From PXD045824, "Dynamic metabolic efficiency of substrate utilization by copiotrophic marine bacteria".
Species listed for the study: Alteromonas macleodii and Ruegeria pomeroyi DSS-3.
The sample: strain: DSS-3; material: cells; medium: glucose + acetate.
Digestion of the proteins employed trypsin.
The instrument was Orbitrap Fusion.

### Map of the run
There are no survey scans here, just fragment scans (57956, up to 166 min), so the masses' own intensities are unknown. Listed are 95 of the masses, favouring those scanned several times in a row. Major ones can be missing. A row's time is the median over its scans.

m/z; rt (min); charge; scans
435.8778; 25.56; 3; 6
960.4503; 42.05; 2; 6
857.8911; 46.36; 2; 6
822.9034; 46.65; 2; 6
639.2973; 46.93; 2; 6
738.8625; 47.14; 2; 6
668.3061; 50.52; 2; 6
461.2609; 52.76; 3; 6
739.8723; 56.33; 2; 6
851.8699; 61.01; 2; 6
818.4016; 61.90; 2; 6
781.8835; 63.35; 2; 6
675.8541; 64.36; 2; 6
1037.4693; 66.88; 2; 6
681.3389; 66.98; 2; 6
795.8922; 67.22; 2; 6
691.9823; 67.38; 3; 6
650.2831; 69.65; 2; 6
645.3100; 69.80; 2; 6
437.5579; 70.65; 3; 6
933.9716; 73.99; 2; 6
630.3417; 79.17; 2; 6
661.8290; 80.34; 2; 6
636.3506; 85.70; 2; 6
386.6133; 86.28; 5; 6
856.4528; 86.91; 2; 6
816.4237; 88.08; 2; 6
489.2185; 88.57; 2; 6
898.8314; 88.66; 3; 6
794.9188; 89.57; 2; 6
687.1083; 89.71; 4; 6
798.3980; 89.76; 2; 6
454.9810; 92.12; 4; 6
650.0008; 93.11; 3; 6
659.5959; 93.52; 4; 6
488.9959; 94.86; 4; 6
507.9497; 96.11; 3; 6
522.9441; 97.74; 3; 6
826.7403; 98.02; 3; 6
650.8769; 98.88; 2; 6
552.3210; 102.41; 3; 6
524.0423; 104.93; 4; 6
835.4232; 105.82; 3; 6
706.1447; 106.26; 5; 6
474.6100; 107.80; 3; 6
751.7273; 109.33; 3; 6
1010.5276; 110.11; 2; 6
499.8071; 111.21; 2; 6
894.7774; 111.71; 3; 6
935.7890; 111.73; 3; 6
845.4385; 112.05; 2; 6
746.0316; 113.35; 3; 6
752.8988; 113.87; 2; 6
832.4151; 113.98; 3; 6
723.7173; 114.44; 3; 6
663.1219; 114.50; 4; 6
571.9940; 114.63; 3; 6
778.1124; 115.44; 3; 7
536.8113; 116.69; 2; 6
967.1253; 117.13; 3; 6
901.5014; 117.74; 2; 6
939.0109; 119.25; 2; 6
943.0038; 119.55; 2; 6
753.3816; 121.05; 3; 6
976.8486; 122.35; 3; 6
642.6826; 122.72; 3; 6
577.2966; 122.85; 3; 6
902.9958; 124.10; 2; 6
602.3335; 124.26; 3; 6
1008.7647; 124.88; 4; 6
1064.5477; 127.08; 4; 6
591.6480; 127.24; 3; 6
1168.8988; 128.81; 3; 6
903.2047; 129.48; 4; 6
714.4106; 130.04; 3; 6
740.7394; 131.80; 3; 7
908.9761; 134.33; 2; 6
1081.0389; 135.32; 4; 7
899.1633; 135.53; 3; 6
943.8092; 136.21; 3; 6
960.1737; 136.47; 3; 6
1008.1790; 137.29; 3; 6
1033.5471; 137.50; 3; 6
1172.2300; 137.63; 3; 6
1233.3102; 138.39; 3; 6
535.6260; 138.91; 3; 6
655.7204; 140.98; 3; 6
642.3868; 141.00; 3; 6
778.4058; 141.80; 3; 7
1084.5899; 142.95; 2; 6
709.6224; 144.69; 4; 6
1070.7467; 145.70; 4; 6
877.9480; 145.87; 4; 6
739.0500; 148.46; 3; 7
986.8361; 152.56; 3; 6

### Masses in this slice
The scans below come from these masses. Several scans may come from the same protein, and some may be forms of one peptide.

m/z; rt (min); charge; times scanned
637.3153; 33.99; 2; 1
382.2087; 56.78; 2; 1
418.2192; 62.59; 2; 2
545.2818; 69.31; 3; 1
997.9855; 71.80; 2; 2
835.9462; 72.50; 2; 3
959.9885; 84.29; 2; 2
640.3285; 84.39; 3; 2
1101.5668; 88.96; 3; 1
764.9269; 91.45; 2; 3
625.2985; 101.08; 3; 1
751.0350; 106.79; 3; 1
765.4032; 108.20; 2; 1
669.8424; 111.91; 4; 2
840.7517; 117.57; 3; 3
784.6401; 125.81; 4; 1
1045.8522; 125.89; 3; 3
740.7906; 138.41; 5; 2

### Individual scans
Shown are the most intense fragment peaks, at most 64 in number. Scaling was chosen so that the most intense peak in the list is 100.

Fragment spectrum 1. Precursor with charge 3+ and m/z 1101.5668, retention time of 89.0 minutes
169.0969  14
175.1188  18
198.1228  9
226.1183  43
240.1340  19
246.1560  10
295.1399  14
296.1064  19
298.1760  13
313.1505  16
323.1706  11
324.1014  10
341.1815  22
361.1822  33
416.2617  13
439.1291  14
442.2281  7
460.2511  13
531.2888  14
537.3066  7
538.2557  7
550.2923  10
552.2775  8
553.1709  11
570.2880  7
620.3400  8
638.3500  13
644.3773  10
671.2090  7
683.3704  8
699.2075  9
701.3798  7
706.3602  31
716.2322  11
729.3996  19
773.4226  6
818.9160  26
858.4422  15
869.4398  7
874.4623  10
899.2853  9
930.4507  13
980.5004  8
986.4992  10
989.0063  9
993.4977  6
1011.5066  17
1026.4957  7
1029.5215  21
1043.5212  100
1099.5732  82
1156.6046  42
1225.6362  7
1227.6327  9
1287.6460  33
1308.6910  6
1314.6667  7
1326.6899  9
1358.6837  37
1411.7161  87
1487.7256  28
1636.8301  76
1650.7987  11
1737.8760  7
Sequence: LSQGTTLGGDVPVTPAATPQPSQPQTELAVGER
Confidence in the match: confident
Competing matches: nothing close
Source protein: Cell division coordinator CpoB (cpoB, Q5LNU6)
Explained peaks:
169.0969  14 [internal-PA]
175.1188  18 [y1]
198.1228  9 [internal-PQ-CO]
226.1183  43 [internal-PQ]
240.1340  19 [internal-PAA]
246.1560  10 [none]
295.1399  14 [internal-QPS-H2O]
296.1064  19 [none]
298.1760  13 [internal-PVT]
313.1505  16 [internal-QPS]
323.1706  11 [internal-PQP]
324.1014  10 [none]
341.1815  22 [internal-TPAA]
361.1822  33 [y3]
416.2617  13 [none]
439.1291  14 [none]
442.2281  7 [none]
460.2511  13 [y4]
531.2888  14 [y5]
537.3066  7 [internal-PVTPAA]
538.2557  7 [none]
550.2923  10 [y10(2+)]
552.2775  8 [none]
553.1709  11 [none]
570.2880  7 [b6-H2O]
620.3400  8 [none]
638.3500  13 [none]
644.3773  10 [y6]
671.2090  7 [none]
683.3704  8 [b7-H2O]
699.2075  9 [none]
701.3798  7 [b7]
706.3602  31 [y13(2+)]
716.2322  11 [none]
729.3996  19 [none]
773.4226  6 [y7]
818.9160  26 [y15(2+)]
858.4422  15 [none]
869.4398  7 [y16(2+)]
874.4623  10 [y8]
899.2853  9 [none]
930.4507  13 [b10]
980.5004  8 [y19-NH3(2+)]
986.4992  10 [none]
989.0063  9 [y19(2+)]
993.4977  6 [none]
1011.5066  17 [b11-H2O]
1026.4957  7 [none]
1029.5215  21 [b11]
1043.5212  100 [none]
1099.5732  82 [y10]
1156.6046  42 [none]
1225.6362  7 [b13]
1227.6327  9 [y11]
1287.6460  33 [none]
1308.6910  6 [b14-H2O]
1314.6667  7 [y12]
1326.6899  9 [b14]
1358.6837  37 [none]
1411.7161  87 [y13]
1487.7256  28 [none]
1636.8301  76 [y15]
1650.7987  11 [none]
1737.8760  7 [y16]
Probably co-isolated: C[Carbamidomethyl]YDNYEAMIGQEGQQGLAR (2+, m/z 1101.98): 246.16 = y2 | 324.10 = b2 | 416.26 = y4 | 439.13 = b3 | 553.17 = b4 | 716.23 = b5 | 729.40 = y7 | 858.44 = y8 | 986.50 = y9 | 1043.52 = y10 | 1156.60 = y11 | 1287.65 = y12 | 1358.68 = y13 | 1487.73 = y14 | 1650.80 = y15

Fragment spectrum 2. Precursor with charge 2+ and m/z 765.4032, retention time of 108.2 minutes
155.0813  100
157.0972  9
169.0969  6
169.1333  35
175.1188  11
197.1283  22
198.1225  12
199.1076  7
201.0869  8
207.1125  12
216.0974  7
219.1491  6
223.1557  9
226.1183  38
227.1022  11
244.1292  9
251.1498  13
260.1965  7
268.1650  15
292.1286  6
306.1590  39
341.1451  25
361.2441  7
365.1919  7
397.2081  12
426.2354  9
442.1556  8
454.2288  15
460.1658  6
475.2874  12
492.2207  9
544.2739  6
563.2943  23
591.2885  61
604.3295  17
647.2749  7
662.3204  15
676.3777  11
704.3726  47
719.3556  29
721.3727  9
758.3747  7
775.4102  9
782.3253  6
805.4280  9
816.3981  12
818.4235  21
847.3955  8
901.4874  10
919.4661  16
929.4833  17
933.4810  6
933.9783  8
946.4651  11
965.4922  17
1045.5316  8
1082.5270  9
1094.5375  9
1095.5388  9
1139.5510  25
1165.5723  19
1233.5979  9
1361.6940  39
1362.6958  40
Sequence: GKALDGLGDTREAAR
Confidence in the match: unlikely
Competing matches: nothing close
Source protein: Cell division coordinator CpoB (cpoB, Q5LNU6), if the peptide is right
Explained peaks:
155.0813  100 [none]
157.0972  9 [none]
169.0969  6 [b2-NH3]
169.1333  35 [none]
175.1188  11 [y1]
197.1283  22 [none]
198.1225  12 [none]
199.1076  7 [none]
201.0869  8 [none]
207.1125  12 [none]
216.0974  7 [none]
219.1491  6 [none]
223.1557  9 [none]
226.1183  38 [none]
227.1022  11 [none]
244.1292  9 [none]
251.1498  13 [none]
260.1965  7 [none]
268.1650  15 [none]
292.1286  6 [none]
306.1590  39 [none]
341.1451  25 [none]
361.2441  7 [none]
365.1919  7 [none]
397.2081  12 [none]
426.2354  9 [none]
442.1556  8 [none]
454.2288  15 [none]
460.1658  6 [none]
475.2874  12 [none]
492.2207  9 [none]
544.2739  6 [none]
563.2943  23 [none]
591.2885  61 [none]
604.3295  17 [none]
647.2749  7 [none]
662.3204  15 [none]
676.3777  11 [none]
704.3726  47 [none]
719.3556  29 [none]
721.3727  9 [none]
758.3747  7 [none]
775.4102  9 [none]
782.3253  6 [none]
805.4280  9 [none]
816.3981  12 [none]
818.4235  21 [y7]
847.3955  8 [none]
901.4874  10 [none]
919.4661  16 [none]
929.4833  17 [none]
933.4810  6 [none]
933.9783  8 [none]
946.4651  11 [none]
965.4922  17 [none]
1045.5316  8 [y10]
1082.5270  9 [none]
1094.5375  9 [none]
1095.5388  9 [none]
1139.5510  25 [none]
1165.5723  19 [none]
1233.5979  9 [none]
1361.6940  39 [none]
1362.6958  40 [none]
Probably co-isolated: GPAPENLHIPVAEFVDENTIK (3+, m/z 764.06): 155.08 = b2 | 226.12 = b3 | 260.20 = y2 | 361.24 = y3 | 475.29 = y4 | 604.33 = y5 | 719.36 = y6 | 816.40 = b8 | 929.48 = b9 | 965.49 = y8 | 1094.54 = y9 | 1165.57 = y10 | 1361.69 = y12

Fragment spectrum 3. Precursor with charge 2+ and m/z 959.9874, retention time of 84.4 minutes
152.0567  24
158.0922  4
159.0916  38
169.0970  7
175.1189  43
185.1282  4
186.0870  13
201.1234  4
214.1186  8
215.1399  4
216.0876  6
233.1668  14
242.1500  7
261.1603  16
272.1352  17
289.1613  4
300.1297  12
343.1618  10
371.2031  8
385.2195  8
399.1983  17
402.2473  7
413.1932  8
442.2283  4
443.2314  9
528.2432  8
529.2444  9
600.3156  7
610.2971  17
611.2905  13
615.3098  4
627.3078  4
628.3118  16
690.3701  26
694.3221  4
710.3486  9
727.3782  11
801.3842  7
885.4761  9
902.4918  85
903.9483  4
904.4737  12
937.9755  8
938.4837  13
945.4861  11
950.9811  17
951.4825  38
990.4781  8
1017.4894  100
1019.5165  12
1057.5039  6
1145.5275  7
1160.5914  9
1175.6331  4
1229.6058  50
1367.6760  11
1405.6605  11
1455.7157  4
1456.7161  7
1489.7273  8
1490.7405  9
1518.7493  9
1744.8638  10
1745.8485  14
Sequence: IFWSRPDDQSATIINR
Confidence in the match: probable
Competing matches: nothing close
Source protein: DUF1523 domain-containing protein (SPO3320, Q5LN92)
Explained peaks:
152.0567  24 [none]
158.0922  4 [y1-NH3]
159.0916  38 [imm. W]
169.0970  7 [none]
175.1189  43 [y1]
185.1282  4 [none]
186.0870  13 [none]
201.1234  4 [none]
214.1186  8 [none]
215.1399  4 [internal-TI]
216.0876  6 [none]
233.1668  14 [a2]
242.1500  7 [none]
261.1603  16 [b2]
272.1352  17 [y2-NH3]
289.1613  4 [y2]
300.1297  12 [none]
343.1618  10 [none]
371.2031  8 [none]
385.2195  8 [y3-NH3]
399.1983  17 [none]
402.2473  7 [y3]
413.1932  8 [none]
442.2283  4 [none]
443.2314  9 [none]
528.2432  8 [none]
529.2444  9 [none]
600.3156  7 [none]
610.2971  17 [none]
611.2905  13 [none]
615.3098  4 [y11(2+)]
627.3078  4 [none]
628.3118  16 [none]
690.3701  26 [b5]
694.3221  4 [b12-NH3(2+)]
710.3486  9 [none]
727.3782  11 [none]
801.3842  7 [none]
885.4761  9 [y8-NH3]
902.4918  85 [y8]
903.9483  4 [none]
904.4737  12 [none]
937.9755  8 [none]
938.4837  13 [none]
945.4861  11 [none]
950.9811  17 [precursor-H2O(2+)]
951.4825  38 [precursor-NH3(2+)]
990.4781  8 [none]
1017.4894  100 [b8]
1019.5165  12 [none]
1057.5039  6 [none]
1145.5275  7 [b9]
1160.5914  9 [none]
1175.6331  4 [none]
1229.6058  50 [y11]
1367.6760  11 [none]
1405.6605  11 [none]
1455.7157  4 [y13-NH3]
1456.7161  7 [y13-NH3 iso1]
1489.7273  8 [none]
1490.7405  9 [none]
1518.7493  9 [none]
1744.8638  10 [b15]
1745.8485  14 [none]

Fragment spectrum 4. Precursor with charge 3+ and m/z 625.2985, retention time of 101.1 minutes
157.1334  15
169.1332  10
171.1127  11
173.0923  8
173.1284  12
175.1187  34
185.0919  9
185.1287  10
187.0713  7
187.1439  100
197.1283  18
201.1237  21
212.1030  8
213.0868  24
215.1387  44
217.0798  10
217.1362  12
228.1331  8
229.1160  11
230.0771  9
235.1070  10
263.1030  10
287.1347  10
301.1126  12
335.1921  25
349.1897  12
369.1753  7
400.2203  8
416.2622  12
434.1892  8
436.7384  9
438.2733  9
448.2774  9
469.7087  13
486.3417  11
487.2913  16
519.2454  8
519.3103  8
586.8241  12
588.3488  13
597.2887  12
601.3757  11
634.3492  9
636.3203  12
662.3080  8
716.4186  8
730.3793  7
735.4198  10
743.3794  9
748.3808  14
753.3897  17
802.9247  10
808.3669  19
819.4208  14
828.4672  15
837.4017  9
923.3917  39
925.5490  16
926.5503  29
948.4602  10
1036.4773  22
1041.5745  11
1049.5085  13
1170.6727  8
Sequence: FDTANLYTEANDAISTK
Confidence in the match: confident
Competing matches: nothing close
Source protein: DUF1523 domain-containing protein (SPO3320, Q5LN92)
Explained peaks:
157.1334  15 [none]
169.1332  10 [none]
171.1127  11 [none]
173.0923  8 [none]
173.1284  12 [none]
175.1187  34 [none]
185.0919  9 [none]
185.1287  10 [none]
187.0713  7 [none]
187.1439  100 [none]
197.1283  18 [none]
201.1237  21 [none]
212.1030  8 [none]
213.0868  24 [none]
215.1387  44 [none]
217.0798  10 [none]
217.1362  12 [none]
228.1331  8 [none]
229.1160  11 [none]
230.0771  9 [none]
235.1070  10 [a2]
263.1030  10 [b2]
287.1347  10 [none]
301.1126  12 [none]
335.1921  25 [y3]
349.1897  12 [none]
369.1753  7 [none]
400.2203  8 [none]
416.2622  12 [none]
434.1892  8 [none]
436.7384  9 [none]
438.2733  9 [none]
448.2774  9 [y4]
469.7087  13 [none]
486.3417  11 [none]
487.2913  16 [none]
519.2454  8 [none]
519.3103  8 [y5]
586.8241  12 [none]
588.3488  13 [none]
597.2887  12 [none]
601.3757  11 [none]
634.3492  9 [y6]
636.3203  12 [none]
662.3080  8 [b6]
716.4186  8 [none]
730.3793  7 [y7-H2O]
735.4198  10 [none]
743.3794  9 [none]
748.3808  14 [y7]
753.3897  17 [none]
802.9247  10 [none]
808.3669  19 [none]
819.4208  14 [y8]
828.4672  15 [none]
837.4017  9 [none]
923.3917  39 [none]
925.5490  16 [none]
926.5503  29 [none]
948.4602  10 [y9]
1036.4773  22 [none]
1041.5745  11 [none]
1049.5085  13 [y10]
1170.6727  8 [none]

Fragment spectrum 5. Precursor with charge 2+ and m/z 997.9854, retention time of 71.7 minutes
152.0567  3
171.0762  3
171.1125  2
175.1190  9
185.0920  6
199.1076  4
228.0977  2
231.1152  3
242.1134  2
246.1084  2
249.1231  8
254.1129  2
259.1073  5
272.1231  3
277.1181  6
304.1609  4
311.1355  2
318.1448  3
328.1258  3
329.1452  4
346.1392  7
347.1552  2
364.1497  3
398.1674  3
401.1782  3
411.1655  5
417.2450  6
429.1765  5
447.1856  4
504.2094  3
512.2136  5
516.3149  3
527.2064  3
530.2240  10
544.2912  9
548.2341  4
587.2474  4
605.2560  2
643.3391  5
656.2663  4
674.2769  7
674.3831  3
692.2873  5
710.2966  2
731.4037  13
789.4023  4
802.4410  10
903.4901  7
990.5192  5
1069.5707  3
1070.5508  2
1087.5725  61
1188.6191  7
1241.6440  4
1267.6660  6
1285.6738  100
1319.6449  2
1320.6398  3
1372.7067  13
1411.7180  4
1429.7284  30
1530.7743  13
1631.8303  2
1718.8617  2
Sequence: EFSTTGSPTPSTAGGTVLER
Confidence in the match: confident
Competing matches: nothing close
Source protein: Cell division coordinator CpoB (cpoB, Q5LNU6)
Explained peaks:
152.0567  3 [none]
171.0762  3 [none]
171.1125  2 [internal-PT-CO]
175.1190  9 [y1]
185.0920  6 [internal-SP]
199.1076  4 [internal-PT]
228.0977  2 [internal-TGS-H2O]
231.1152  3 [none]
242.1134  2 [internal-GSP]
246.1084  2 [internal-TGS]
249.1231  8 [a2]
254.1129  2 [none]
259.1073  5 [b2-H2O]
272.1231  3 [none]
277.1181  6 [b2]
304.1609  4 [y2]
311.1355  2 [none]
318.1448  3 [none]
328.1258  3 [none]
329.1452  4 [none]
346.1392  7 [b3-H2O]
347.1552  2 [internal-STTG]
364.1497  3 [b3]
398.1674  3 [none]
401.1782  3 [none]
411.1655  5 [none]
417.2450  6 [y3]
429.1765  5 [none]
447.1856  4 [b4-H2O]
504.2094  3 [none]
512.2136  5 [none]
516.3149  3 [y4]
527.2064  3 [none]
530.2240  10 [none]
544.2912  9 [y11(2+)]
548.2341  4 [b5-H2O]
587.2474  4 [none]
605.2560  2 [b6-H2O]
643.3391  5 [y13(2+)]
656.2663  4 [none]
674.2769  7 [none]
674.3831  3 [y6]
692.2873  5 [b7-H2O]
710.2966  2 [b7]
731.4037  13 [y7]
789.4023  4 [none]
802.4410  10 [y8]
903.4901  7 [y9]
990.5192  5 [y10]
1069.5707  3 [y11-H2O]
1070.5508  2 [y11-NH3]
1087.5725  61 [y11]
1188.6191  7 [y12]
1241.6440  4 [none]
1267.6660  6 [y13-H2O]
1285.6738  100 [y13]
1319.6449  2 [none]
1320.6398  3 [none]
1372.7067  13 [y14]
1411.7180  4 [y15-H2O]
1429.7284  30 [y15]
1530.7743  13 [y16]
1631.8303  2 [y17]
1718.8617  2 [y18]

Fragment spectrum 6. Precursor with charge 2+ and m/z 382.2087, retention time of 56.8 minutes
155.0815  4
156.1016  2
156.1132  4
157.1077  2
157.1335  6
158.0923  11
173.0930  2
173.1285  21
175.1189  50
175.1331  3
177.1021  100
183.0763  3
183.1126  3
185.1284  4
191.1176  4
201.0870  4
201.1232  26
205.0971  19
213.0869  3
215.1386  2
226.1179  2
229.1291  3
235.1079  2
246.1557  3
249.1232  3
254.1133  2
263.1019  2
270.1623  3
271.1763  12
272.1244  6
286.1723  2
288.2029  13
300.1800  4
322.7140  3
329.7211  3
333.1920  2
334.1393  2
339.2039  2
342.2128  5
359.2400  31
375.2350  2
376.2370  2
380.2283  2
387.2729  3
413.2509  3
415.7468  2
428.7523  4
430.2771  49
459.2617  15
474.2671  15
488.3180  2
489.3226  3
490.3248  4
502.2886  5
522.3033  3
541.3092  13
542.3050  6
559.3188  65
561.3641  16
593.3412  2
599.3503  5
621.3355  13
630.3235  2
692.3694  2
Sequence: GFEAALR
Confidence in the match: confident
Competing matches: nothing close
Source protein: Ribonuclease, Rne/Rng family (SPOA0079, Q5LLE8)
Explained peaks:
155.0815  4 [none]
156.1016  2 [none]
156.1132  4 [none]
157.1077  2 [y1-H2O]
157.1335  6 [internal-AL-CO]
158.0923  11 [y1-NH3]
173.0930  2 [internal-EA-CO]
173.1285  21 [none]
175.1189  50 [y1]
175.1331  3 [none]
177.1021  100 [a2]
183.0763  3 [internal-EA-H2O]
183.1126  3 [none]
185.1284  4 [internal-AL]
191.1176  4 [none]
201.0870  4 [internal-EA]
201.1232  26 [none]
205.0971  19 [b2]
213.0869  3 [none]
215.1386  2 [none]
226.1179  2 [none]
229.1291  3 [none]
235.1079  2 [none]
246.1557  3 [none]
249.1232  3 [none]
254.1133  2 [internal-EAA-H2O]
263.1019  2 [none]
270.1623  3 [none]
271.1763  12 [y2-NH3]
272.1244  6 [internal-EAA]
286.1723  2 [none]
288.2029  13 [y2]
300.1800  4 [none]
322.7140  3 [none]
329.7211  3 [none]
333.1920  2 [none]
334.1393  2 [b3]
339.2039  2 [none]
342.2128  5 [y3-NH3]
359.2400  31 [y3]
375.2350  2 [none]
376.2370  2 [none]
380.2283  2 [none]
387.2729  3 [none]
413.2509  3 [y4-NH3]
415.7468  2 [none]
428.7523  4 [none]
430.2771  49 [y4]
459.2617  15 [none]
474.2671  15 [none]
488.3180  2 [none]
489.3226  3 [none]
490.3248  4 [none]
502.2886  5 [none]
522.3033  3 [none]
541.3092  13 [y5-H2O]
542.3050  6 [none]
559.3188  65 [y5]
561.3641  16 [none]
593.3412  2 [none]
599.3503  5 [none]
621.3355  13 [none]
630.3235  2 [none]
692.3694  2 [none]

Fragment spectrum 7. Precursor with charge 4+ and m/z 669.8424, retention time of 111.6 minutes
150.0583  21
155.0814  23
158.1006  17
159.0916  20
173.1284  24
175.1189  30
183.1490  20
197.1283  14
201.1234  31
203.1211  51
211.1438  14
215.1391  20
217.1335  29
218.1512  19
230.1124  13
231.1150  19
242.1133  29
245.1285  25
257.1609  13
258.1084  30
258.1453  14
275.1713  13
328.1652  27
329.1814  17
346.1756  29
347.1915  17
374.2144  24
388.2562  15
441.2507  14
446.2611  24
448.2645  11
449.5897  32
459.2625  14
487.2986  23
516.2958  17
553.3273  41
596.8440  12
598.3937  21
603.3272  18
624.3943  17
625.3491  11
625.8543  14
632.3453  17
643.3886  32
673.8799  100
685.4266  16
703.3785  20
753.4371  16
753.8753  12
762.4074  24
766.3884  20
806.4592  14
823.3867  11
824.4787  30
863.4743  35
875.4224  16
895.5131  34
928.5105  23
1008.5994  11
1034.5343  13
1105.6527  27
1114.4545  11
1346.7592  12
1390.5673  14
Sequence: AADLFTQFDASYPGSPLAAEAHLKR
Confidence in the match: probable
Competing matches: nothing close
Source protein: Cell division coordinator CpoB (cpoB, Q5LNU6)
Explained peaks:
150.0583  21 [none]
155.0814  23 [none]
158.1006  17 [none]
159.0916  20 [none]
173.1284  24 [none]
175.1189  30 [y1]
183.1490  20 [none]
197.1283  14 [none]
201.1234  31 [none]
203.1211  51 [none]
211.1438  14 [none]
215.1391  20 [none]
217.1335  29 [none]
218.1512  19 [none]
230.1124  13 [a3]
231.1150  19 [none]
242.1133  29 [internal-PGS]
245.1285  25 [none]
257.1609  13 [none]
258.1084  30 [b3]
258.1453  14 [none]
275.1713  13 [none]
328.1652  27 [none]
329.1814  17 [none]
346.1756  29 [none]
347.1915  17 [none]
374.2144  24 [none]
388.2562  15 [none]
441.2507  14 [none]
446.2611  24 [none]
448.2645  11 [y8(2+)]
449.5897  32 [y13(3+)]
459.2625  14 [none]
487.2986  23 [none]
516.2958  17 [none]
553.3273  41 [y10(2+)]
596.8440  12 [y11(2+)]
598.3937  21 [none]
603.3272  18 [none]
624.3943  17 [y5]
625.3491  11 [y12(2+)]
625.8543  14 [y12(2+) iso1]
632.3453  17 [none]
643.3886  32 [none]
673.8799  100 [y13(2+)]
685.4266  16 [none]
703.3785  20 [none]
753.4371  16 [y6]
753.8753  12 [none]
762.4074  24 [none]
766.3884  20 [none]
806.4592  14 [y7-H2O]
823.3867  11 [none]
824.4787  30 [y7]
863.4743  35 [none]
875.4224  16 [none]
895.5131  34 [y8]
928.5105  23 [none]
1008.5994  11 [y9]
1034.5343  13 [none]
1105.6527  27 [y10]
1114.4545  11 [none]
1346.7592  12 [y13]
1390.5673  14 [none]
Probably co-isolated: MVPFTIVNGGNGDAWVEAK (3+, m/z 669.00): 218.15 = y2 | 231.12 = b2 | 347.19 = y3 | 446.26 = y4 | 632.35 = y5 | 703.38 = y6 | 875.42 = y8

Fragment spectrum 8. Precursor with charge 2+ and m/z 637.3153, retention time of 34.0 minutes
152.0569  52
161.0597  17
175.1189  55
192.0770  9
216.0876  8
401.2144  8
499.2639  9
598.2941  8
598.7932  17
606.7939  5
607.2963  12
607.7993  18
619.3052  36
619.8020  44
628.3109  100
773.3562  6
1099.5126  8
Sequence: NIRDEAERDR
Confidence in the match: probable
Competing matches: nothing close
Source protein: Ribonuclease, Rne/Rng family (SPOA0079, Q5LLE8)
Explained peaks:
152.0569  52 [none]
161.0597  17 [none]
175.1189  55 [y1]
192.0770  9 [none]
216.0876  8 [none]
401.2144  8 [none]
499.2639  9 [b4]
598.2941  8 [none]
598.7932  17 [none]
606.7939  5 [none]
607.2963  12 [none]
607.7993  18 [none]
619.3052  36 [none]
619.8020  44 [none]
628.3109  100 [b5]
773.3562  6 [none]
1099.5126  8 [b9]

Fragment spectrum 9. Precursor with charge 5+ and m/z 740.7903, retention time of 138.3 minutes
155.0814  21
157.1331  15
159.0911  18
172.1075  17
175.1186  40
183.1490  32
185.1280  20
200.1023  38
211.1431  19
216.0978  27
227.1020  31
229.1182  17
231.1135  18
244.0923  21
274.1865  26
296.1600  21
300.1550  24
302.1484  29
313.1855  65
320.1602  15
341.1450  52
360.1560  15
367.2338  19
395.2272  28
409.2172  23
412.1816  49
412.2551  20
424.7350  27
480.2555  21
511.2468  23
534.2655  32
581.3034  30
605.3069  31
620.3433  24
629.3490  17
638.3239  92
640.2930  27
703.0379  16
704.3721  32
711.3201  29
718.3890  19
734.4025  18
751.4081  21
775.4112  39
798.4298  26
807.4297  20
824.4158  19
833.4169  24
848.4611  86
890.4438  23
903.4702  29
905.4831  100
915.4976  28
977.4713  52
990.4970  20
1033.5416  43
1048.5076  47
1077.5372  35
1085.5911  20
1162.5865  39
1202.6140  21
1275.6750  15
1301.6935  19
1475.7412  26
Sequence: no reliable match
A peptide near this m/z would explain some peaks: TNPILADWQTPFDIAPFDR (3+, m/z 739.70): 175.12 = y1 | 216.10 = b2 | 534.27 = y4 | 605.31 = y5 | 718.39 = y6 | 833.42 = y7 | 1077.54 = y9

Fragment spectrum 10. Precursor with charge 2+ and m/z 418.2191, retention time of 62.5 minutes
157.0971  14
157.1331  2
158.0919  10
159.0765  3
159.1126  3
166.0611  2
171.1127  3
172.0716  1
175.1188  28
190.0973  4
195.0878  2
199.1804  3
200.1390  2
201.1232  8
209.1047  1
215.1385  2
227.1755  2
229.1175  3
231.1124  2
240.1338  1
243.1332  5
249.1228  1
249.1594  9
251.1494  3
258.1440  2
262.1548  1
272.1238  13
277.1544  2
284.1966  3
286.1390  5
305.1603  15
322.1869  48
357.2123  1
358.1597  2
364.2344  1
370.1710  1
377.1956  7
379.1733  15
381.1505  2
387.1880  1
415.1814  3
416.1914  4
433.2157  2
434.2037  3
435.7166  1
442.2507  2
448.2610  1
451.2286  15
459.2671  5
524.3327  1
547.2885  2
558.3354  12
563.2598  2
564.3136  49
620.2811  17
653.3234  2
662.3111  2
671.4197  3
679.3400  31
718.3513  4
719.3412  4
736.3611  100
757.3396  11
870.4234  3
Sequence: VGDLEFR
Confidence in the match: confident
Competing matches: nothing close
Source protein: Cell division coordinator CpoB (cpoB, Q5LNU6)
Explained peaks:
157.0971  14 [b2]
157.1331  2 [none]
158.0919  10 [y1-NH3]
159.0765  3 [none]
159.1126  3 [none]
166.0611  2 [none]
171.1127  3 [none]
172.0716  1 [none]
175.1188  28 [y1]
190.0973  4 [none]
195.0878  2 [none]
199.1804  3 [none]
200.1390  2 [none]
201.1232  8 [internal-DL-CO]
209.1047  1 [none]
215.1385  2 [internal-LE-CO]
227.1755  2 [none]
229.1175  3 [internal-DL]
231.1124  2 [none]
240.1338  1 [none]
243.1332  5 [internal-LE]
249.1228  1 [none]
249.1594  9 [none]
251.1494  3 [none]
258.1440  2 [none]
262.1548  1 [none]
272.1238  13 [b3]
277.1544  2 [none]
284.1966  3 [none]
286.1390  5 [internal-GDL]
305.1603  15 [y2-NH3]
322.1869  48 [y2]
357.2123  1 [none]
358.1597  2 [internal-DLE]
364.2344  1 [none]
370.1710  1 [none]
377.1956  7 [none]
379.1733  15 [none]
381.1505  2 [none]
387.1880  1 [none]
415.1814  3 [internal-GDLE]
416.1914  4 [none]
433.2157  2 [y3-H2O]
434.2037  3 [y3-NH3]
435.7166  1 [none]
442.2507  2 [none]
448.2610  1 [none]
451.2286  15 [y3]
459.2671  5 [none]
524.3327  1 [none]
547.2885  2 [y4-NH3]
558.3354  12 [none]
563.2598  2 [none]
564.3136  49 [y4]
620.2811  17 [none]
653.3234  2 [none]
662.3111  2 [y5-NH3]
671.4197  3 [none]
679.3400  31 [y5]
718.3513  4 [y6-H2O]
719.3412  4 [y6-NH3]
736.3611  100 [y6]
757.3396  11 [none]
870.4234  3 [none]

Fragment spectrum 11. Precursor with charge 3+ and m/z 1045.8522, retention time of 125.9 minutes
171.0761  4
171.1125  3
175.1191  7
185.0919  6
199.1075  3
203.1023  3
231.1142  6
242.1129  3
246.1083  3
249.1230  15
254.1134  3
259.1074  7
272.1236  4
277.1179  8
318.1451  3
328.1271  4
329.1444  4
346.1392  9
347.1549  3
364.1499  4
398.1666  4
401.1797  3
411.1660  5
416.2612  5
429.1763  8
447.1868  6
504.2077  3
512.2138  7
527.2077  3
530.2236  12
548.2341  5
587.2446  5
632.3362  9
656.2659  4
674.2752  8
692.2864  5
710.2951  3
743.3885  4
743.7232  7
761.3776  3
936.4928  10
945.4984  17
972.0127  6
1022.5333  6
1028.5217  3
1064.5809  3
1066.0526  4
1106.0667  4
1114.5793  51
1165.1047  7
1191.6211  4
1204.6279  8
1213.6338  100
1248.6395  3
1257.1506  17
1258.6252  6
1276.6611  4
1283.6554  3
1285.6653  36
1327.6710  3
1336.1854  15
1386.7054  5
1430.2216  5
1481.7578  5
Against scan 5, this peptide measures about 1140.58 Da heavier. Shared peaks include scan 5's b2, b3, b7 and y1. Moved by the same mass, divided by the ion's charge: scan 5's y11(2+) to 1114.58 (y21(2+) here), y13(2+) to 1213.63 (y23(2+) here).
Sequence: EFSTTGSPTPSTAGGTVLERVDAIESELQR
Confidence in the match: confident
Competing matches: nothing close
Source protein: Cell division coordinator CpoB (cpoB, Q5LNU6)
Explained peaks:
171.0761  4 [none]
171.1125  3 [internal-PT-CO]
175.1191  7 [y1]
185.0919  6 [internal-SP]
199.1075  3 [internal-PT]
203.1023  3 [internal-TT]
231.1142  6 [none]
242.1129  3 [internal-GSP]
246.1083  3 [internal-TGS]
249.1230  15 [a2]
254.1134  3 [none]
259.1074  7 [b2-H2O]
272.1236  4 [none]
277.1179  8 [b2]
318.1451  3 [none]
328.1271  4 [none]
329.1444  4 [none]
346.1392  9 [b3-H2O]
347.1549  3 [internal-STTG]
364.1499  4 [b3]
398.1666  4 [none]
401.1797  3 [none]
411.1660  5 [none]
416.2612  5 [y3]
429.1763  8 [none]
447.1868  6 [b4-H2O]
504.2077  3 [none]
512.2138  7 [none]
527.2077  3 [none]
530.2236  12 [none]
548.2341  5 [b5-H2O]
587.2446  5 [none]
632.3362  9 [y5]
656.2659  4 [none]
674.2752  8 [none]
692.2864  5 [b7-H2O]
710.2951  3 [b7]
743.3885  4 [none]
743.7232  7 [none]
761.3776  3 [y6]
936.4928  10 [y17(2+)]
945.4984  17 [y8]
972.0127  6 [y18(2+)]
1022.5333  6 [y19(2+)]
1028.5217  3 [none]
1064.5809  3 [none]
1066.0526  4 [y20(2+)]
1106.0667  4 [y21-NH3(2+)]
1114.5793  51 [y21(2+)]
1165.1047  7 [y22(2+)]
1191.6211  4 [none]
1204.6279  8 [y23-H2O(2+)]
1213.6338  100 [y23(2+)]
1248.6395  3 [y24-NH3(2+)]
1257.1506  17 [y24(2+)]
1258.6252  6 [none]
1276.6611  4 [y25-H2O(2+)]
1283.6554  3 [none]
1285.6653  36 [y25(2+)]
1327.6710  3 [y26-NH3(2+)]
1336.1854  15 [y26(2+)]
1386.7054  5 [y27(2+)]
1430.2216  5 [y28(2+)]
1481.7578  5 [none]

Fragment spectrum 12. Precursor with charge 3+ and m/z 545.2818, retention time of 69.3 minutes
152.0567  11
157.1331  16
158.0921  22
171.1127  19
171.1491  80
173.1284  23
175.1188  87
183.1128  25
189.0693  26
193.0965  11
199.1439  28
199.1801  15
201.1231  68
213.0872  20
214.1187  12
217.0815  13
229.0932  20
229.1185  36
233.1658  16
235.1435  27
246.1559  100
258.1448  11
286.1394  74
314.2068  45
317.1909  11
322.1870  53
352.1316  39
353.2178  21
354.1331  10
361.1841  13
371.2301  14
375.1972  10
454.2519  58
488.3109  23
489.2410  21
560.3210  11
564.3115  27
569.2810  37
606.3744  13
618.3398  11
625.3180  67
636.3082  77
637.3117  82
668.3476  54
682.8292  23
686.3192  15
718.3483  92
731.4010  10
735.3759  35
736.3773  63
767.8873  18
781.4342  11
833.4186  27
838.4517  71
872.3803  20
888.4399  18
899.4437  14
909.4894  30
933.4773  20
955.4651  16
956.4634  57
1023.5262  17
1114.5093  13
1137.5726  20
Against scan 10, this peptide measures about 798.40 Da heavier. The peaks in common include scan 10's y1, y2 and y4.
Sequence: VVADGSNRVGDLEFR
Confidence in the match: confident
Competing matches: nothing close
Source protein: Cell division coordinator CpoB (cpoB, Q5LNU6)
Explained peaks:
152.0567  11 [none]
157.1331  16 [none]
158.0921  22 [y1-NH3]
171.1127  19 [none]
171.1491  80 [a2]
173.1284  23 [none]
175.1188  87 [y1]
183.1128  25 [none]
189.0693  26 [none]
193.0965  11 [none]
199.1439  28 [b2]
199.1801  15 [none]
201.1231  68 [none]
213.0872  20 [none]
214.1187  12 [none]
217.0815  13 [none]
229.0932  20 [none]
229.1185  36 [none]
233.1658  16 [none]
235.1435  27 [none]
246.1559  100 [none]
258.1448  11 [none]
286.1394  74 [none]
314.2068  45 [none]
317.1909  11 [none]
322.1870  53 [y2]
352.1316  39 [none]
353.2178  21 [none]
354.1331  10 [none]
361.1841  13 [none]
371.2301  14 [none]
375.1972  10 [none]
454.2519  58 [none]
488.3109  23 [none]
489.2410  21 [none]
560.3210  11 [none]
564.3115  27 [y4]
569.2810  37 [none]
606.3744  13 [none]
618.3398  11 [none]
625.3180  67 [y11(2+)]
636.3082  77 [none]
637.3117  82 [none]
668.3476  54 [none]
682.8292  23 [y12(2+)]
686.3192  15 [none]
718.3483  92 [y13(2+)]
731.4010  10 [none]
735.3759  35 [none]
736.3773  63 [none]
767.8873  18 [y14(2+)]
781.4342  11 [none]
833.4186  27 [none]
838.4517  71 [none]
872.3803  20 [none]
888.4399  18 [none]
899.4437  14 [none]
909.4894  30 [none]
933.4773  20 [none]
955.4651  16 [none]
956.4634  57 [none]
1023.5262  17 [none]
1114.5093  13 [none]
1137.5726  20 [none]
Probably co-isolated: LDGLVNNAGIVDHAAR (3+, m/z 545.63): 229.12 = b2 | 246.16 = y2 | 286.14 = b3 | 317.19 = y3 | 454.25 = y4 | 569.28 = y5 | 668.35 = y6 | 781.43 = y7 | 838.45 = y8 | 909.49 = y9 | 1023.53 = y10 | 1137.57 = y11

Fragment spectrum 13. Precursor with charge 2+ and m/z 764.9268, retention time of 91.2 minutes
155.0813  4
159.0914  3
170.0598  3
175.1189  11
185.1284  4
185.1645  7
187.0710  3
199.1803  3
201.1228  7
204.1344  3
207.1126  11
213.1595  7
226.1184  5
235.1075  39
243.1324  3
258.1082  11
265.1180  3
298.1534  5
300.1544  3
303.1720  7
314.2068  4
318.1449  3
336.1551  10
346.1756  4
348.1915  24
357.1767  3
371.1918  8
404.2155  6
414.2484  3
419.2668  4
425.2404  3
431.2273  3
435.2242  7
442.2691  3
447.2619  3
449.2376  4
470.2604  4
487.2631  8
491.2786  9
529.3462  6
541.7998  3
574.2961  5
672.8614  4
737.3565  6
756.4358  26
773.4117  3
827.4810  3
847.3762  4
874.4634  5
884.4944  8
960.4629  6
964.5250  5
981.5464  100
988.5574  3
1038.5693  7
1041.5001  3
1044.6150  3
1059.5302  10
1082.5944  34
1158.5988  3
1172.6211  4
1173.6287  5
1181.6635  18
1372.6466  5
Sequence: YAIVTPGAPGLNLSR
Confidence in the match: confident
Competing matches: nothing close
Source protein: Ribonuclease, Rne/Rng family (SPOA0079, Q5LLE8)
Explained peaks:
155.0813  4 [internal-PG]
159.0914  3 [none]
170.0598  3 [none]
175.1189  11 [y1]
185.1284  4 [internal-AI]
185.1645  7 [internal-IV-CO]
187.0710  3 [none]
199.1803  3 [none]
201.1228  7 [internal-VT]
204.1344  3 [none]
207.1126  11 [a2]
213.1595  7 [internal-IV]
226.1184  5 [internal-PGA]
235.1075  39 [b2]
243.1324  3 [none]
258.1082  11 [none]
265.1180  3 [none]
298.1534  5 [none]
300.1544  3 [none]
303.1720  7 [none]
314.2068  4 [internal-IVT]
318.1449  3 [none]
336.1551  10 [none]
346.1756  4 [none]
348.1915  24 [b3]
357.1767  3 [none]
371.1918  8 [none]
404.2155  6 [none]
414.2484  3 [none]
419.2668  4 [a4]
425.2404  3 [none]
431.2273  3 [none]
435.2242  7 [none]
442.2691  3 [none]
447.2619  3 [b4]
449.2376  4 [none]
470.2604  4 [none]
487.2631  8 [none]
491.2786  9 [y10(2+)]
529.3462  6 [none]
541.7998  3 [y11(2+)]
574.2961  5 [none]
672.8614  4 [none]
737.3565  6 [none]
756.4358  26 [y7]
773.4117  3 [b8]
827.4810  3 [y8]
847.3762  4 [none]
874.4634  5 [none]
884.4944  8 [y9]
960.4629  6 [none]
964.5250  5 [y10-NH3]
981.5464  100 [y10]
988.5574  3 [none]
1038.5693  7 [none]
1041.5001  3 [none]
1044.6150  3 [none]
1059.5302  10 [none]
1082.5944  34 [y11]
1158.5988  3 [none]
1172.6211  4 [none]
1173.6287  5 [none]
1181.6635  18 [y12]
1372.6466  5 [none]

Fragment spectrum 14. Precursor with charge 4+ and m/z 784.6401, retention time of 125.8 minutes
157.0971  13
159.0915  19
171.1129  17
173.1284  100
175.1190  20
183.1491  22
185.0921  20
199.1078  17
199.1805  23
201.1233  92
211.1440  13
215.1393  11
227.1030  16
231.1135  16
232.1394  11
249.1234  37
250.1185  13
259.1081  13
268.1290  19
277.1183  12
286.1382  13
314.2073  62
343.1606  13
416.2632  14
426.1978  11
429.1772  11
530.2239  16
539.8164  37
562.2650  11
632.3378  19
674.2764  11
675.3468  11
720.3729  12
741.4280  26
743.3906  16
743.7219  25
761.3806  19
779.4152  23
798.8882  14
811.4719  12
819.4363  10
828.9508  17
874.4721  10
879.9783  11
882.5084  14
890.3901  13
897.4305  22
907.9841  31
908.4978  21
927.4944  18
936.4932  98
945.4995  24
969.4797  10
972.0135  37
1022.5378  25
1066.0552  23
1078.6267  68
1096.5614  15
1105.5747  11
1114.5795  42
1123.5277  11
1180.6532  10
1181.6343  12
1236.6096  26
Same neutral mass as scan 11, at another charge and at about the same time. Recurring here: scan 11's y5, y6, y8, y17(2+), y18(2+), y19(2+), y20(2+) and y21(2+).
Sequence: EFSTTGSPTPSTAGGTVLERVDAIESELQR
Confidence in the match: confident
Competing matches: nothing close
Source protein: Cell division coordinator CpoB (cpoB, Q5LNU6)
Explained peaks:
157.0971  13 [none]
159.0915  19 [none]
171.1129  17 [none]
173.1284  100 [none]
175.1190  20 [y1]
183.1491  22 [none]
185.0921  20 [none]
199.1078  17 [none]
199.1805  23 [none]
201.1233  92 [none]
211.1440  13 [none]
215.1393  11 [none]
227.1030  16 [none]
231.1135  16 [none]
232.1394  11 [none]
249.1234  37 [a2]
250.1185  13 [none]
259.1081  13 [b2-H2O]
268.1290  19 [internal-SPT-H2O]
277.1183  12 [b2]
286.1382  13 [internal-SPT]
314.2073  62 [none]
343.1606  13 [internal-TGSP]
416.2632  14 [y3]
426.1978  11 [none]
429.1772  11 [none]
530.2239  16 [none]
539.8164  37 [none]
562.2650  11 [none]
632.3378  19 [y5]
674.2764  11 [none]
675.3468  11 [none]
720.3729  12 [none]
741.4280  26 [none]
743.3906  16 [y21(3+)]
743.7219  25 [y21(3+) iso1]
761.3806  19 [y6]
779.4152  23 [y13(2+)]
798.8882  14 [none]
811.4719  12 [none]
819.4363  10 [none]
828.9508  17 [y14(2+)]
874.4721  10 [none]
879.9783  11 [none]
882.5084  14 [none]
890.3901  13 [b9-H2O]
897.4305  22 [none]
907.9841  31 [y16(2+)]
908.4978  21 [none]
927.4944  18 [y8-H2O]
936.4932  98 [y17(2+)]
945.4995  24 [y8]
969.4797  10 [none]
972.0135  37 [y18(2+)]
1022.5378  25 [y19(2+)]
1066.0552  23 [y20(2+)]
1078.6267  68 [none]
1096.5614  15 [none]
1105.5747  11 [y21-H2O(2+)]
1114.5795  42 [y21(2+)]
1123.5277  11 [none]
1180.6532  10 [none]
1181.6343  12 [none]
1236.6096  26 [none]
Probably co-isolated: TVLIPAENEKDLPEIPDNVKEGLTIIPVAHVSEVLK (5+, m/z 784.84): 201.12 = b2 | 314.21 = b3 | 811.47 = y7 | 882.51 = y8 | 1078.63 = y10

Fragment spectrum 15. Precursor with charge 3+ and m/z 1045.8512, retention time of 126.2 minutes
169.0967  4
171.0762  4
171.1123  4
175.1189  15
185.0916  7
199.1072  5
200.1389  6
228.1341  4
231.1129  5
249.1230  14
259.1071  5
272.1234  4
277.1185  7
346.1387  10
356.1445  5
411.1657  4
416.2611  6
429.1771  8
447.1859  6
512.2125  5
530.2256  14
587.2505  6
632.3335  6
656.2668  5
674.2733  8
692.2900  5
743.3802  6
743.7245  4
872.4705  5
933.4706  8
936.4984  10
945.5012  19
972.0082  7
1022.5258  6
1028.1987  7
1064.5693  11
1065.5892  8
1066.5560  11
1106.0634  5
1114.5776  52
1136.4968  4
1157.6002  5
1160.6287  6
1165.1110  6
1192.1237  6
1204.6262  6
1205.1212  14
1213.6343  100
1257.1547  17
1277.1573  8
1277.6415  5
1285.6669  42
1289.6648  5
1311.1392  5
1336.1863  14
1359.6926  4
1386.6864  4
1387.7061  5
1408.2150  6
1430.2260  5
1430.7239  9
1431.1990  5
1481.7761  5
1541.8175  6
Same neutral mass as scan 14, in a different charge state and at about the same time. Recurring here: scan 14's y1, y3, y5, y8, y17(2+), y18(2+), y19(2+) and y21(2+).
Sequence: EFSTTGSPTPSTAGGTVLERVDAIESELQR
Confidence in the match: confident
Competing matches: nothing close
Source protein: Cell division coordinator CpoB (cpoB, Q5LNU6)
Explained peaks:
169.0967  4 [none]
171.0762  4 [none]
171.1123  4 [internal-PT-CO]
175.1189  15 [y1]
185.0916  7 [internal-SP]
199.1072  5 [internal-PT]
200.1389  6 [none]
228.1341  4 [none]
231.1129  5 [none]
249.1230  14 [a2]
259.1071  5 [b2-H2O]
272.1234  4 [none]
277.1185  7 [b2]
346.1387  10 [b3-H2O]
356.1445  5 [none]
411.1657  4 [none]
416.2611  6 [y3]
429.1771  8 [none]
447.1859  6 [b4-H2O]
512.2125  5 [none]
530.2256  14 [none]
587.2505  6 [none]
632.3335  6 [y5]
656.2668  5 [none]
674.2733  8 [none]
692.2900  5 [b7-H2O]
743.3802  6 [y6-H2O]
743.7245  4 [none]
872.4705  5 [none]
933.4706  8 [none]
936.4984  10 [y17(2+)]
945.5012  19 [y8]
972.0082  7 [y18(2+)]
1022.5258  6 [y19(2+)]
1028.1987  7 [none]
1064.5693  11 [none]
1065.5892  8 [none]
1066.5560  11 [none]
1106.0634  5 [y21-NH3(2+)]
1114.5776  52 [y21(2+)]
1136.4968  4 [none]
1157.6002  5 [none]
1160.6287  6 [none]
1165.1110  6 [y22(2+)]
1192.1237  6 [none]
1204.6262  6 [y23-H2O(2+)]
1205.1212  14 [y23-NH3(2+)]
1213.6343  100 [y23(2+)]
1257.1547  17 [y24(2+)]
1277.1573  8 [y25-NH3(2+)]
1277.6415  5 [none]
1285.6669  42 [y25(2+)]
1289.6648  5 [none]
1311.1392  5 [none]
1336.1863  14 [y26(2+)]
1359.6926  4 [none]
1386.6864  4 [y27(2+)]
1387.7061  5 [none]
1408.2150  6 [none]
1430.2260  5 [y28(2+)]
1430.7239  9 [y28(2+) iso1]
1431.1990  5 [none]
1481.7761  5 [none]
1541.8175  6 [none]

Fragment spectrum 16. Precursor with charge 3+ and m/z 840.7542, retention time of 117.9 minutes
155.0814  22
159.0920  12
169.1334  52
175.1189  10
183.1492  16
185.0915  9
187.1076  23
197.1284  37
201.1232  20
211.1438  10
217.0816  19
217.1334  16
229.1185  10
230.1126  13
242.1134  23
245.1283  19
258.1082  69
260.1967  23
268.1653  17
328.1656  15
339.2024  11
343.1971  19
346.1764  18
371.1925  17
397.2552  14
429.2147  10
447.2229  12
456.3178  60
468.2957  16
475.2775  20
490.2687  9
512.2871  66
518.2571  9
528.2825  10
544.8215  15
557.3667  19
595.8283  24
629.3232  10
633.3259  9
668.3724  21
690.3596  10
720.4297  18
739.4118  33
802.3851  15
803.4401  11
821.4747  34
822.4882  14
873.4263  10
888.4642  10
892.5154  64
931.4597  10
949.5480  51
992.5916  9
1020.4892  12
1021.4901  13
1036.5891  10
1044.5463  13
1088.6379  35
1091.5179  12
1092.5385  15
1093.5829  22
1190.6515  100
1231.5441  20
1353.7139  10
Relative to scan 7, this peptide measures about 156.10 Da lighter. Shared peaks include that scan's b3. Shifted by that mass, divided by the ion's charge: scan 7's y5 to 468.30 (y4 here), y7 to 668.37 (y6 here), y8 to 739.41 (y7 here), y10 to 949.55 (y9 here), y10(2+) to 475.28 (y9(2+) here).
Sequence: AADLFTQFDASYPGSPLAAEAHLK
Confidence in the match: confident
Competing matches: nothing close
Source protein: Cell division coordinator CpoB (cpoB, Q5LNU6)
Explained peaks:
155.0814  22 [none]
159.0920  12 [none]
169.1334  52 [none]
175.1189  10 [none]
183.1492  16 [none]
185.0915  9 [none]
187.1076  23 [none]
197.1284  37 [none]
201.1232  20 [none]
211.1438  10 [none]
217.0816  19 [none]
217.1334  16 [none]
229.1185  10 [none]
230.1126  13 [a3]
242.1134  23 [internal-PGS]
245.1283  19 [none]
258.1082  69 [b3]
260.1967  23 [y2]
268.1653  17 [none]
328.1656  15 [none]
339.2024  11 [none]
343.1971  19 [a4]
346.1764  18 [none]
371.1925  17 [b4]
397.2552  14 [y3]
429.2147  10 [none]
447.2229  12 [internal-ADLF]
456.3178  60 [none]
468.2957  16 [y4]
475.2775  20 [y9(2+)]
490.2687  9 [a5]
512.2871  66 [none]
518.2571  9 [b5]
528.2825  10 [none]
544.8215  15 [none]
557.3667  19 [none]
595.8283  24 [y12(2+)]
629.3232  10 [none]
633.3259  9 [none]
668.3724  21 [y6]
690.3596  10 [none]
720.4297  18 [none]
739.4118  33 [y7]
802.3851  15 [none]
803.4401  11 [none]
821.4747  34 [none]
822.4882  14 [none]
873.4263  10 [none]
888.4642  10 [none]
892.5154  64 [none]
931.4597  10 [none]
949.5480  51 [y9]
992.5916  9 [none]
1020.4892  12 [none]
1021.4901  13 [none]
1036.5891  10 [y10]
1044.5463  13 [none]
1088.6379  35 [none]
1091.5179  12 [none]
1092.5385  15 [none]
1093.5829  22 [none]
1190.6515  100 [y12]
1231.5441  20 [none]
1353.7139  10 [y13]

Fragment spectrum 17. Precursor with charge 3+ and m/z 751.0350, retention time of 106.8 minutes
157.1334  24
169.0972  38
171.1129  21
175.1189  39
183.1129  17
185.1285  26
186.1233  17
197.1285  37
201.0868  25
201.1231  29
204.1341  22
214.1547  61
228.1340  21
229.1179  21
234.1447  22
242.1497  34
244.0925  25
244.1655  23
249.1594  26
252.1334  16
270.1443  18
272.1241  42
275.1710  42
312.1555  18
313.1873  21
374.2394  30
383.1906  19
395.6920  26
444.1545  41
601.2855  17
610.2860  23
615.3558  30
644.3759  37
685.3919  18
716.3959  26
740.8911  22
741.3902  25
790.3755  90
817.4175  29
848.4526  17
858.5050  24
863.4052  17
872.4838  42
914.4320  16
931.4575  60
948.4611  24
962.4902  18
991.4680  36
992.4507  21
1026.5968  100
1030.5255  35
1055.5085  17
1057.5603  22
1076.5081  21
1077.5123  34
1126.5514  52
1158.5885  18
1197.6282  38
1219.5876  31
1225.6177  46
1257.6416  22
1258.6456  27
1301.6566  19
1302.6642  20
Sequence: VGDLEFRLC[Carbamidomethyl]ELEPAC[Carbamidomethyl]DISK
Confidence in the match: probable
Competing matches: nothing close
Source protein: Cell division coordinator CpoB (cpoB, Q5LNU6)
Explained peaks:
157.1334  24 [none]
169.0972  38 [none]
171.1129  21 [none]
175.1189  39 [none]
183.1129  17 [none]
185.1285  26 [none]
186.1233  17 [none]
197.1285  37 [none]
201.0868  25 [none]
201.1231  29 [none]
204.1341  22 [none]
214.1547  61 [none]
228.1340  21 [none]
229.1179  21 [none]
234.1447  22 [y2]
242.1497  34 [none]
244.0925  25 [none]
244.1655  23 [none]
249.1594  26 [none]
252.1334  16 [none]
270.1443  18 [none]
272.1241  42 [b3]
275.1710  42 [none]
312.1555  18 [none]
313.1873  21 [none]
374.2394  30 [none]
383.1906  19 [none]
395.6920  26 [y7(2+)]
444.1545  41 [none]
601.2855  17 [b10-H2O(2+)]
610.2860  23 [b10(2+)]
615.3558  30 [none]
644.3759  37 [none]
685.3919  18 [none]
716.3959  26 [none]
740.8911  22 [none]
741.3902  25 [none]
790.3755  90 [y7]
817.4175  29 [b7]
848.4526  17 [none]
858.5050  24 [none]
863.4052  17 [none]
872.4838  42 [none]
914.4320  16 [none]
931.4575  60 [none]
948.4611  24 [none]
962.4902  18 [none]
991.4680  36 [none]
992.4507  21 [none]
1026.5968  100 [none]
1030.5255  35 [none]
1055.5085  17 [none]
1057.5603  22 [none]
1076.5081  21 [y18(2+)]
1077.5123  34 [none]
1126.5514  52 [none]
1158.5885  18 [none]
1197.6282  38 [none]
1219.5876  31 [b10]
1225.6177  46 [none]
1257.6416  22 [none]
1258.6456  27 [none]
1301.6566  19 [none]
1302.6642  20 [none]
Probably co-isolated: AVEQDIRDAGAVPATIAVIEGR (3+, m/z 751.07): 171.11 = b2 | 175.12 = y1 | 644.38 = y6 | 858.51 = y8 | 1026.60 = y10 | 1055.51 = b10 | 1126.55 = b11 | 1225.62 = b12

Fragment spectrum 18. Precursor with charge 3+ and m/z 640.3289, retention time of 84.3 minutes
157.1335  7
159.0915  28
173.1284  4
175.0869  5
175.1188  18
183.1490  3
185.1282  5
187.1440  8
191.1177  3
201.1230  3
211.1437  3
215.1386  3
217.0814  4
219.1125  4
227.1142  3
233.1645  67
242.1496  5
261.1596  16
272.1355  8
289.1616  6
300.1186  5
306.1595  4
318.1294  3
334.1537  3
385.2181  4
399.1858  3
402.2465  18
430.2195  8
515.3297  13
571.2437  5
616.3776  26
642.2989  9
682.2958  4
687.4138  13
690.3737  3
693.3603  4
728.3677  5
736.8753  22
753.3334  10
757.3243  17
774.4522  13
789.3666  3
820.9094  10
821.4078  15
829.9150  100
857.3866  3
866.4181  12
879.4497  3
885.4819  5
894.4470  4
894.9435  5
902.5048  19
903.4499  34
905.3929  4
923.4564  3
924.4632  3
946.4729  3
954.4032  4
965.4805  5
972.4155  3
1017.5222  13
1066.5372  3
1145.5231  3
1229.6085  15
The same neutral mass as scan 3, at another charge and at about the same time. Recurring here: scan 3's b2, b5, y1, y2, y3, y8 and y11.
Sequence: IFWSRPDDQSATIINR
Confidence in the match: confident
Competing matches: nothing close
Source protein: DUF1523 domain-containing protein (SPO3320, Q5LN92)
Explained peaks:
157.1335  7 [none]
159.0915  28 [imm. W]
173.1284  4 [none]
175.0869  5 [none]
175.1188  18 [y1]
183.1490  3 [none]
185.1282  5 [none]
187.1440  8 [internal-TI-CO]
191.1177  3 [none]
201.1230  3 [none]
211.1437  3 [none]
215.1386  3 [internal-TI]
217.0814  4 [none]
219.1125  4 [none]
227.1142  3 [none]
233.1645  67 [a2]
242.1496  5 [none]
261.1596  16 [b2]
272.1355  8 [y2-NH3]
289.1616  6 [y2]
300.1186  5 [none]
306.1595  4 [internal-FW-CO]
318.1294  3 [none]
334.1537  3 [internal-FW]
385.2181  4 [y3-NH3]
399.1858  3 [none]
402.2465  18 [y3]
430.2195  8 [internal-WSR]
515.3297  13 [y4]
571.2437  5 [none]
616.3776  26 [y5]
642.2989  9 [none]
682.2958  4 [none]
687.4138  13 [y6]
690.3737  3 [b5]
693.3603  4 [y12(2+)]
728.3677  5 [y13-NH3(2+)]
736.8753  22 [y13(2+)]
753.3334  10 [none]
757.3243  17 [none]
774.4522  13 [y7]
789.3666  3 [none]
820.9094  10 [y14-H2O(2+)]
821.4078  15 [y14-NH3(2+)]
829.9150  100 [y14(2+)]
857.3866  3 [none]
866.4181  12 [none]
879.4497  3 [none]
885.4819  5 [y8-NH3]
894.4470  4 [y15-H2O(2+)]
894.9435  5 [y15-NH3(2+)]
902.5048  19 [y8]
903.4499  34 [y15(2+)]
905.3929  4 [none]
923.4564  3 [none]
924.4632  3 [none]
946.4729  3 [none]
954.4032  4 [none]
965.4805  5 [none]
972.4155  3 [none]
1017.5222  13 [y9]
1066.5372  3 [none]
1145.5231  3 [none]
1229.6085  15 [y11]

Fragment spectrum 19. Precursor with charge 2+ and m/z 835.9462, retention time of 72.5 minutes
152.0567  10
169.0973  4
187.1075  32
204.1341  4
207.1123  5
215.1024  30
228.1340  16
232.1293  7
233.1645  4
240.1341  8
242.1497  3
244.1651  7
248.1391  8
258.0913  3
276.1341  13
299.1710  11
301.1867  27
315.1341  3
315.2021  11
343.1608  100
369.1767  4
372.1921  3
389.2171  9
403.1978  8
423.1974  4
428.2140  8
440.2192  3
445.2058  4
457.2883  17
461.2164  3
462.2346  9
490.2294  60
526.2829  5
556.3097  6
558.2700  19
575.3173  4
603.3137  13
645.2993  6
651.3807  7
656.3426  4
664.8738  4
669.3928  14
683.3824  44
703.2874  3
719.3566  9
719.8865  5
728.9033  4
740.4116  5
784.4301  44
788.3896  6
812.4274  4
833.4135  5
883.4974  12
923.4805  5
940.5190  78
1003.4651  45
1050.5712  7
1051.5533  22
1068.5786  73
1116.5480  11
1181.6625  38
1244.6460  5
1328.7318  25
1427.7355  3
Sequence: DVQFIQGVTPEGRPK
Confidence in the match: confident
Competing matches: nothing close
Source protein: DUF1523 domain-containing protein (SPO3320, Q5LN92)
Explained peaks:
152.0567  10 [none]
169.0973  4 [none]
187.1075  32 [a2]
204.1341  4 [none]
207.1123  5 [none]
215.1024  30 [b2]
228.1340  16 [none]
232.1293  7 [none]
233.1645  4 [none]
240.1341  8 [none]
242.1497  3 [internal-IQ]
244.1651  7 [y2]
248.1391  8 [internal-QF-CO]
258.0913  3 [none]
276.1341  13 [internal-QF]
299.1710  11 [none]
301.1867  27 [none]
315.1341  3 [none]
315.2021  11 [none]
343.1608  100 [b3]
369.1767  4 [none]
372.1921  3 [none]
389.2171  9 [internal-QFI]
403.1978  8 [none]
423.1974  4 [none]
428.2140  8 [none]
440.2192  3 [none]
445.2058  4 [none]
457.2883  17 [y4]
461.2164  3 [none]
462.2346  9 [a4]
490.2294  60 [b4]
526.2829  5 [y10-NH3(2+)]
556.3097  6 [none]
558.2700  19 [none]
575.3173  4 [a5]
603.3137  13 [b5]
645.2993  6 [none]
651.3807  7 [none]
656.3426  4 [none]
664.8738  4 [y12(2+)]
669.3928  14 [none]
683.3824  44 [y6]
703.2874  3 [none]
719.3566  9 [none]
719.8865  5 [y13-H2O(2+)]
728.9033  4 [y13(2+)]
740.4116  5 [none]
784.4301  44 [y7]
788.3896  6 [b7]
812.4274  4 [none]
833.4135  5 [none]
883.4974  12 [y8]
923.4805  5 [none]
940.5190  78 [y9]
1003.4651  45 [none]
1050.5712  7 [y10-H2O]
1051.5533  22 [y10-NH3]
1068.5786  73 [y10]
1116.5480  11 [none]
1181.6625  38 [y11]
1244.6460  5 [none]
1328.7318  25 [y12]
1427.7355  3 [b13]
Probably co-isolated: INAEKLPNFSPC[Carbamidomethyl]PGK (2+, m/z 836.43): 204.13 = y2 | 228.13 = b2 | 299.17 = b3 | 301.19 = y3 | 428.21 = b4 | 461.22 = y4 | 556.31 = b5 | 558.27 = y5 | 645.30 = y6 | 669.39 = b6 | 1003.47 = y9 | 1116.55 = y10 | 1244.65 = y11

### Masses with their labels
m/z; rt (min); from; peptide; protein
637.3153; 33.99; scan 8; NIRDEAERDR; Ribonuclease, Rne/Rng family (Q5LLE8)
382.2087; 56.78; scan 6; GFEAALR; Ribonuclease, Rne/Rng family (Q5LLE8)
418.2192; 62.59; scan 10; VGDLEFR; cpoB
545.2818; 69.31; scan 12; VVADGSNRVGDLEFR; cpoB
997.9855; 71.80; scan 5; EFSTTGSPTPSTAGGTVLER; cpoB
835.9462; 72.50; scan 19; DVQFIQGVTPEGRPK; DUF1523 domain-containing protein (Q5LN92)
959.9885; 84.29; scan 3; IFWSRPDDQSATIINR; DUF1523 domain-containing protein (Q5LN92)
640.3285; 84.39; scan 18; IFWSRPDDQSATIINR; DUF1523 domain-containing protein (Q5LN92)
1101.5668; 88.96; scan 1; LSQGTTLGGDVPVTPAATPQPSQPQTELAVGER; cpoB
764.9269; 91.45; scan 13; YAIVTPGAPGLNLSR; Ribonuclease, Rne/Rng family (Q5LLE8)
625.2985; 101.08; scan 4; FDTANLYTEANDAISTK; DUF1523 domain-containing protein (Q5LN92)
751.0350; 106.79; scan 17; VGDLEFRLC[Carbamidomethyl]ELEPAC[Carbamidomethyl]DISK; cpoB
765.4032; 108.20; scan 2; GKALDGLGDTREAAR (only a guess); cpoB, if the peptide is right
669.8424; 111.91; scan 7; AADLFTQFDASYPGSPLAAEAHLKR; cpoB
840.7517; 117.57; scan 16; AADLFTQFDASYPGSPLAAEAHLK; cpoB
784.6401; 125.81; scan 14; EFSTTGSPTPSTAGGTVLERVDAIESELQR; cpoB
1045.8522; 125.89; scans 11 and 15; EFSTTGSPTPSTAGGTVLERVDAIESELQR; cpoB
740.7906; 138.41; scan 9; unknown; -

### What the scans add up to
- Scans 1, 5, 7, 10, 11, 12, 14, 15, 16 and 17: 8 peptides of Cell division coordinator CpoB (cpoB, Q5LNU6). These scans cover residues 46-75, 90-149 and 167-191 of its 271 residues. Scan 2 may belong here too.
- Scans 3, 4, 18 and 19: 3 peptides of DUF1523 domain-containing protein (SPO3320, Q5LN92). These scans cover residues 48-78 and 95-111 of its 214 residues.
- Scans 6, 8 and 13: 3 peptides of Ribonuclease, Rne/Rng family (SPOA0079, Q5LLE8). These scans cover residues 104-128 and 297-303 of its 340 residues.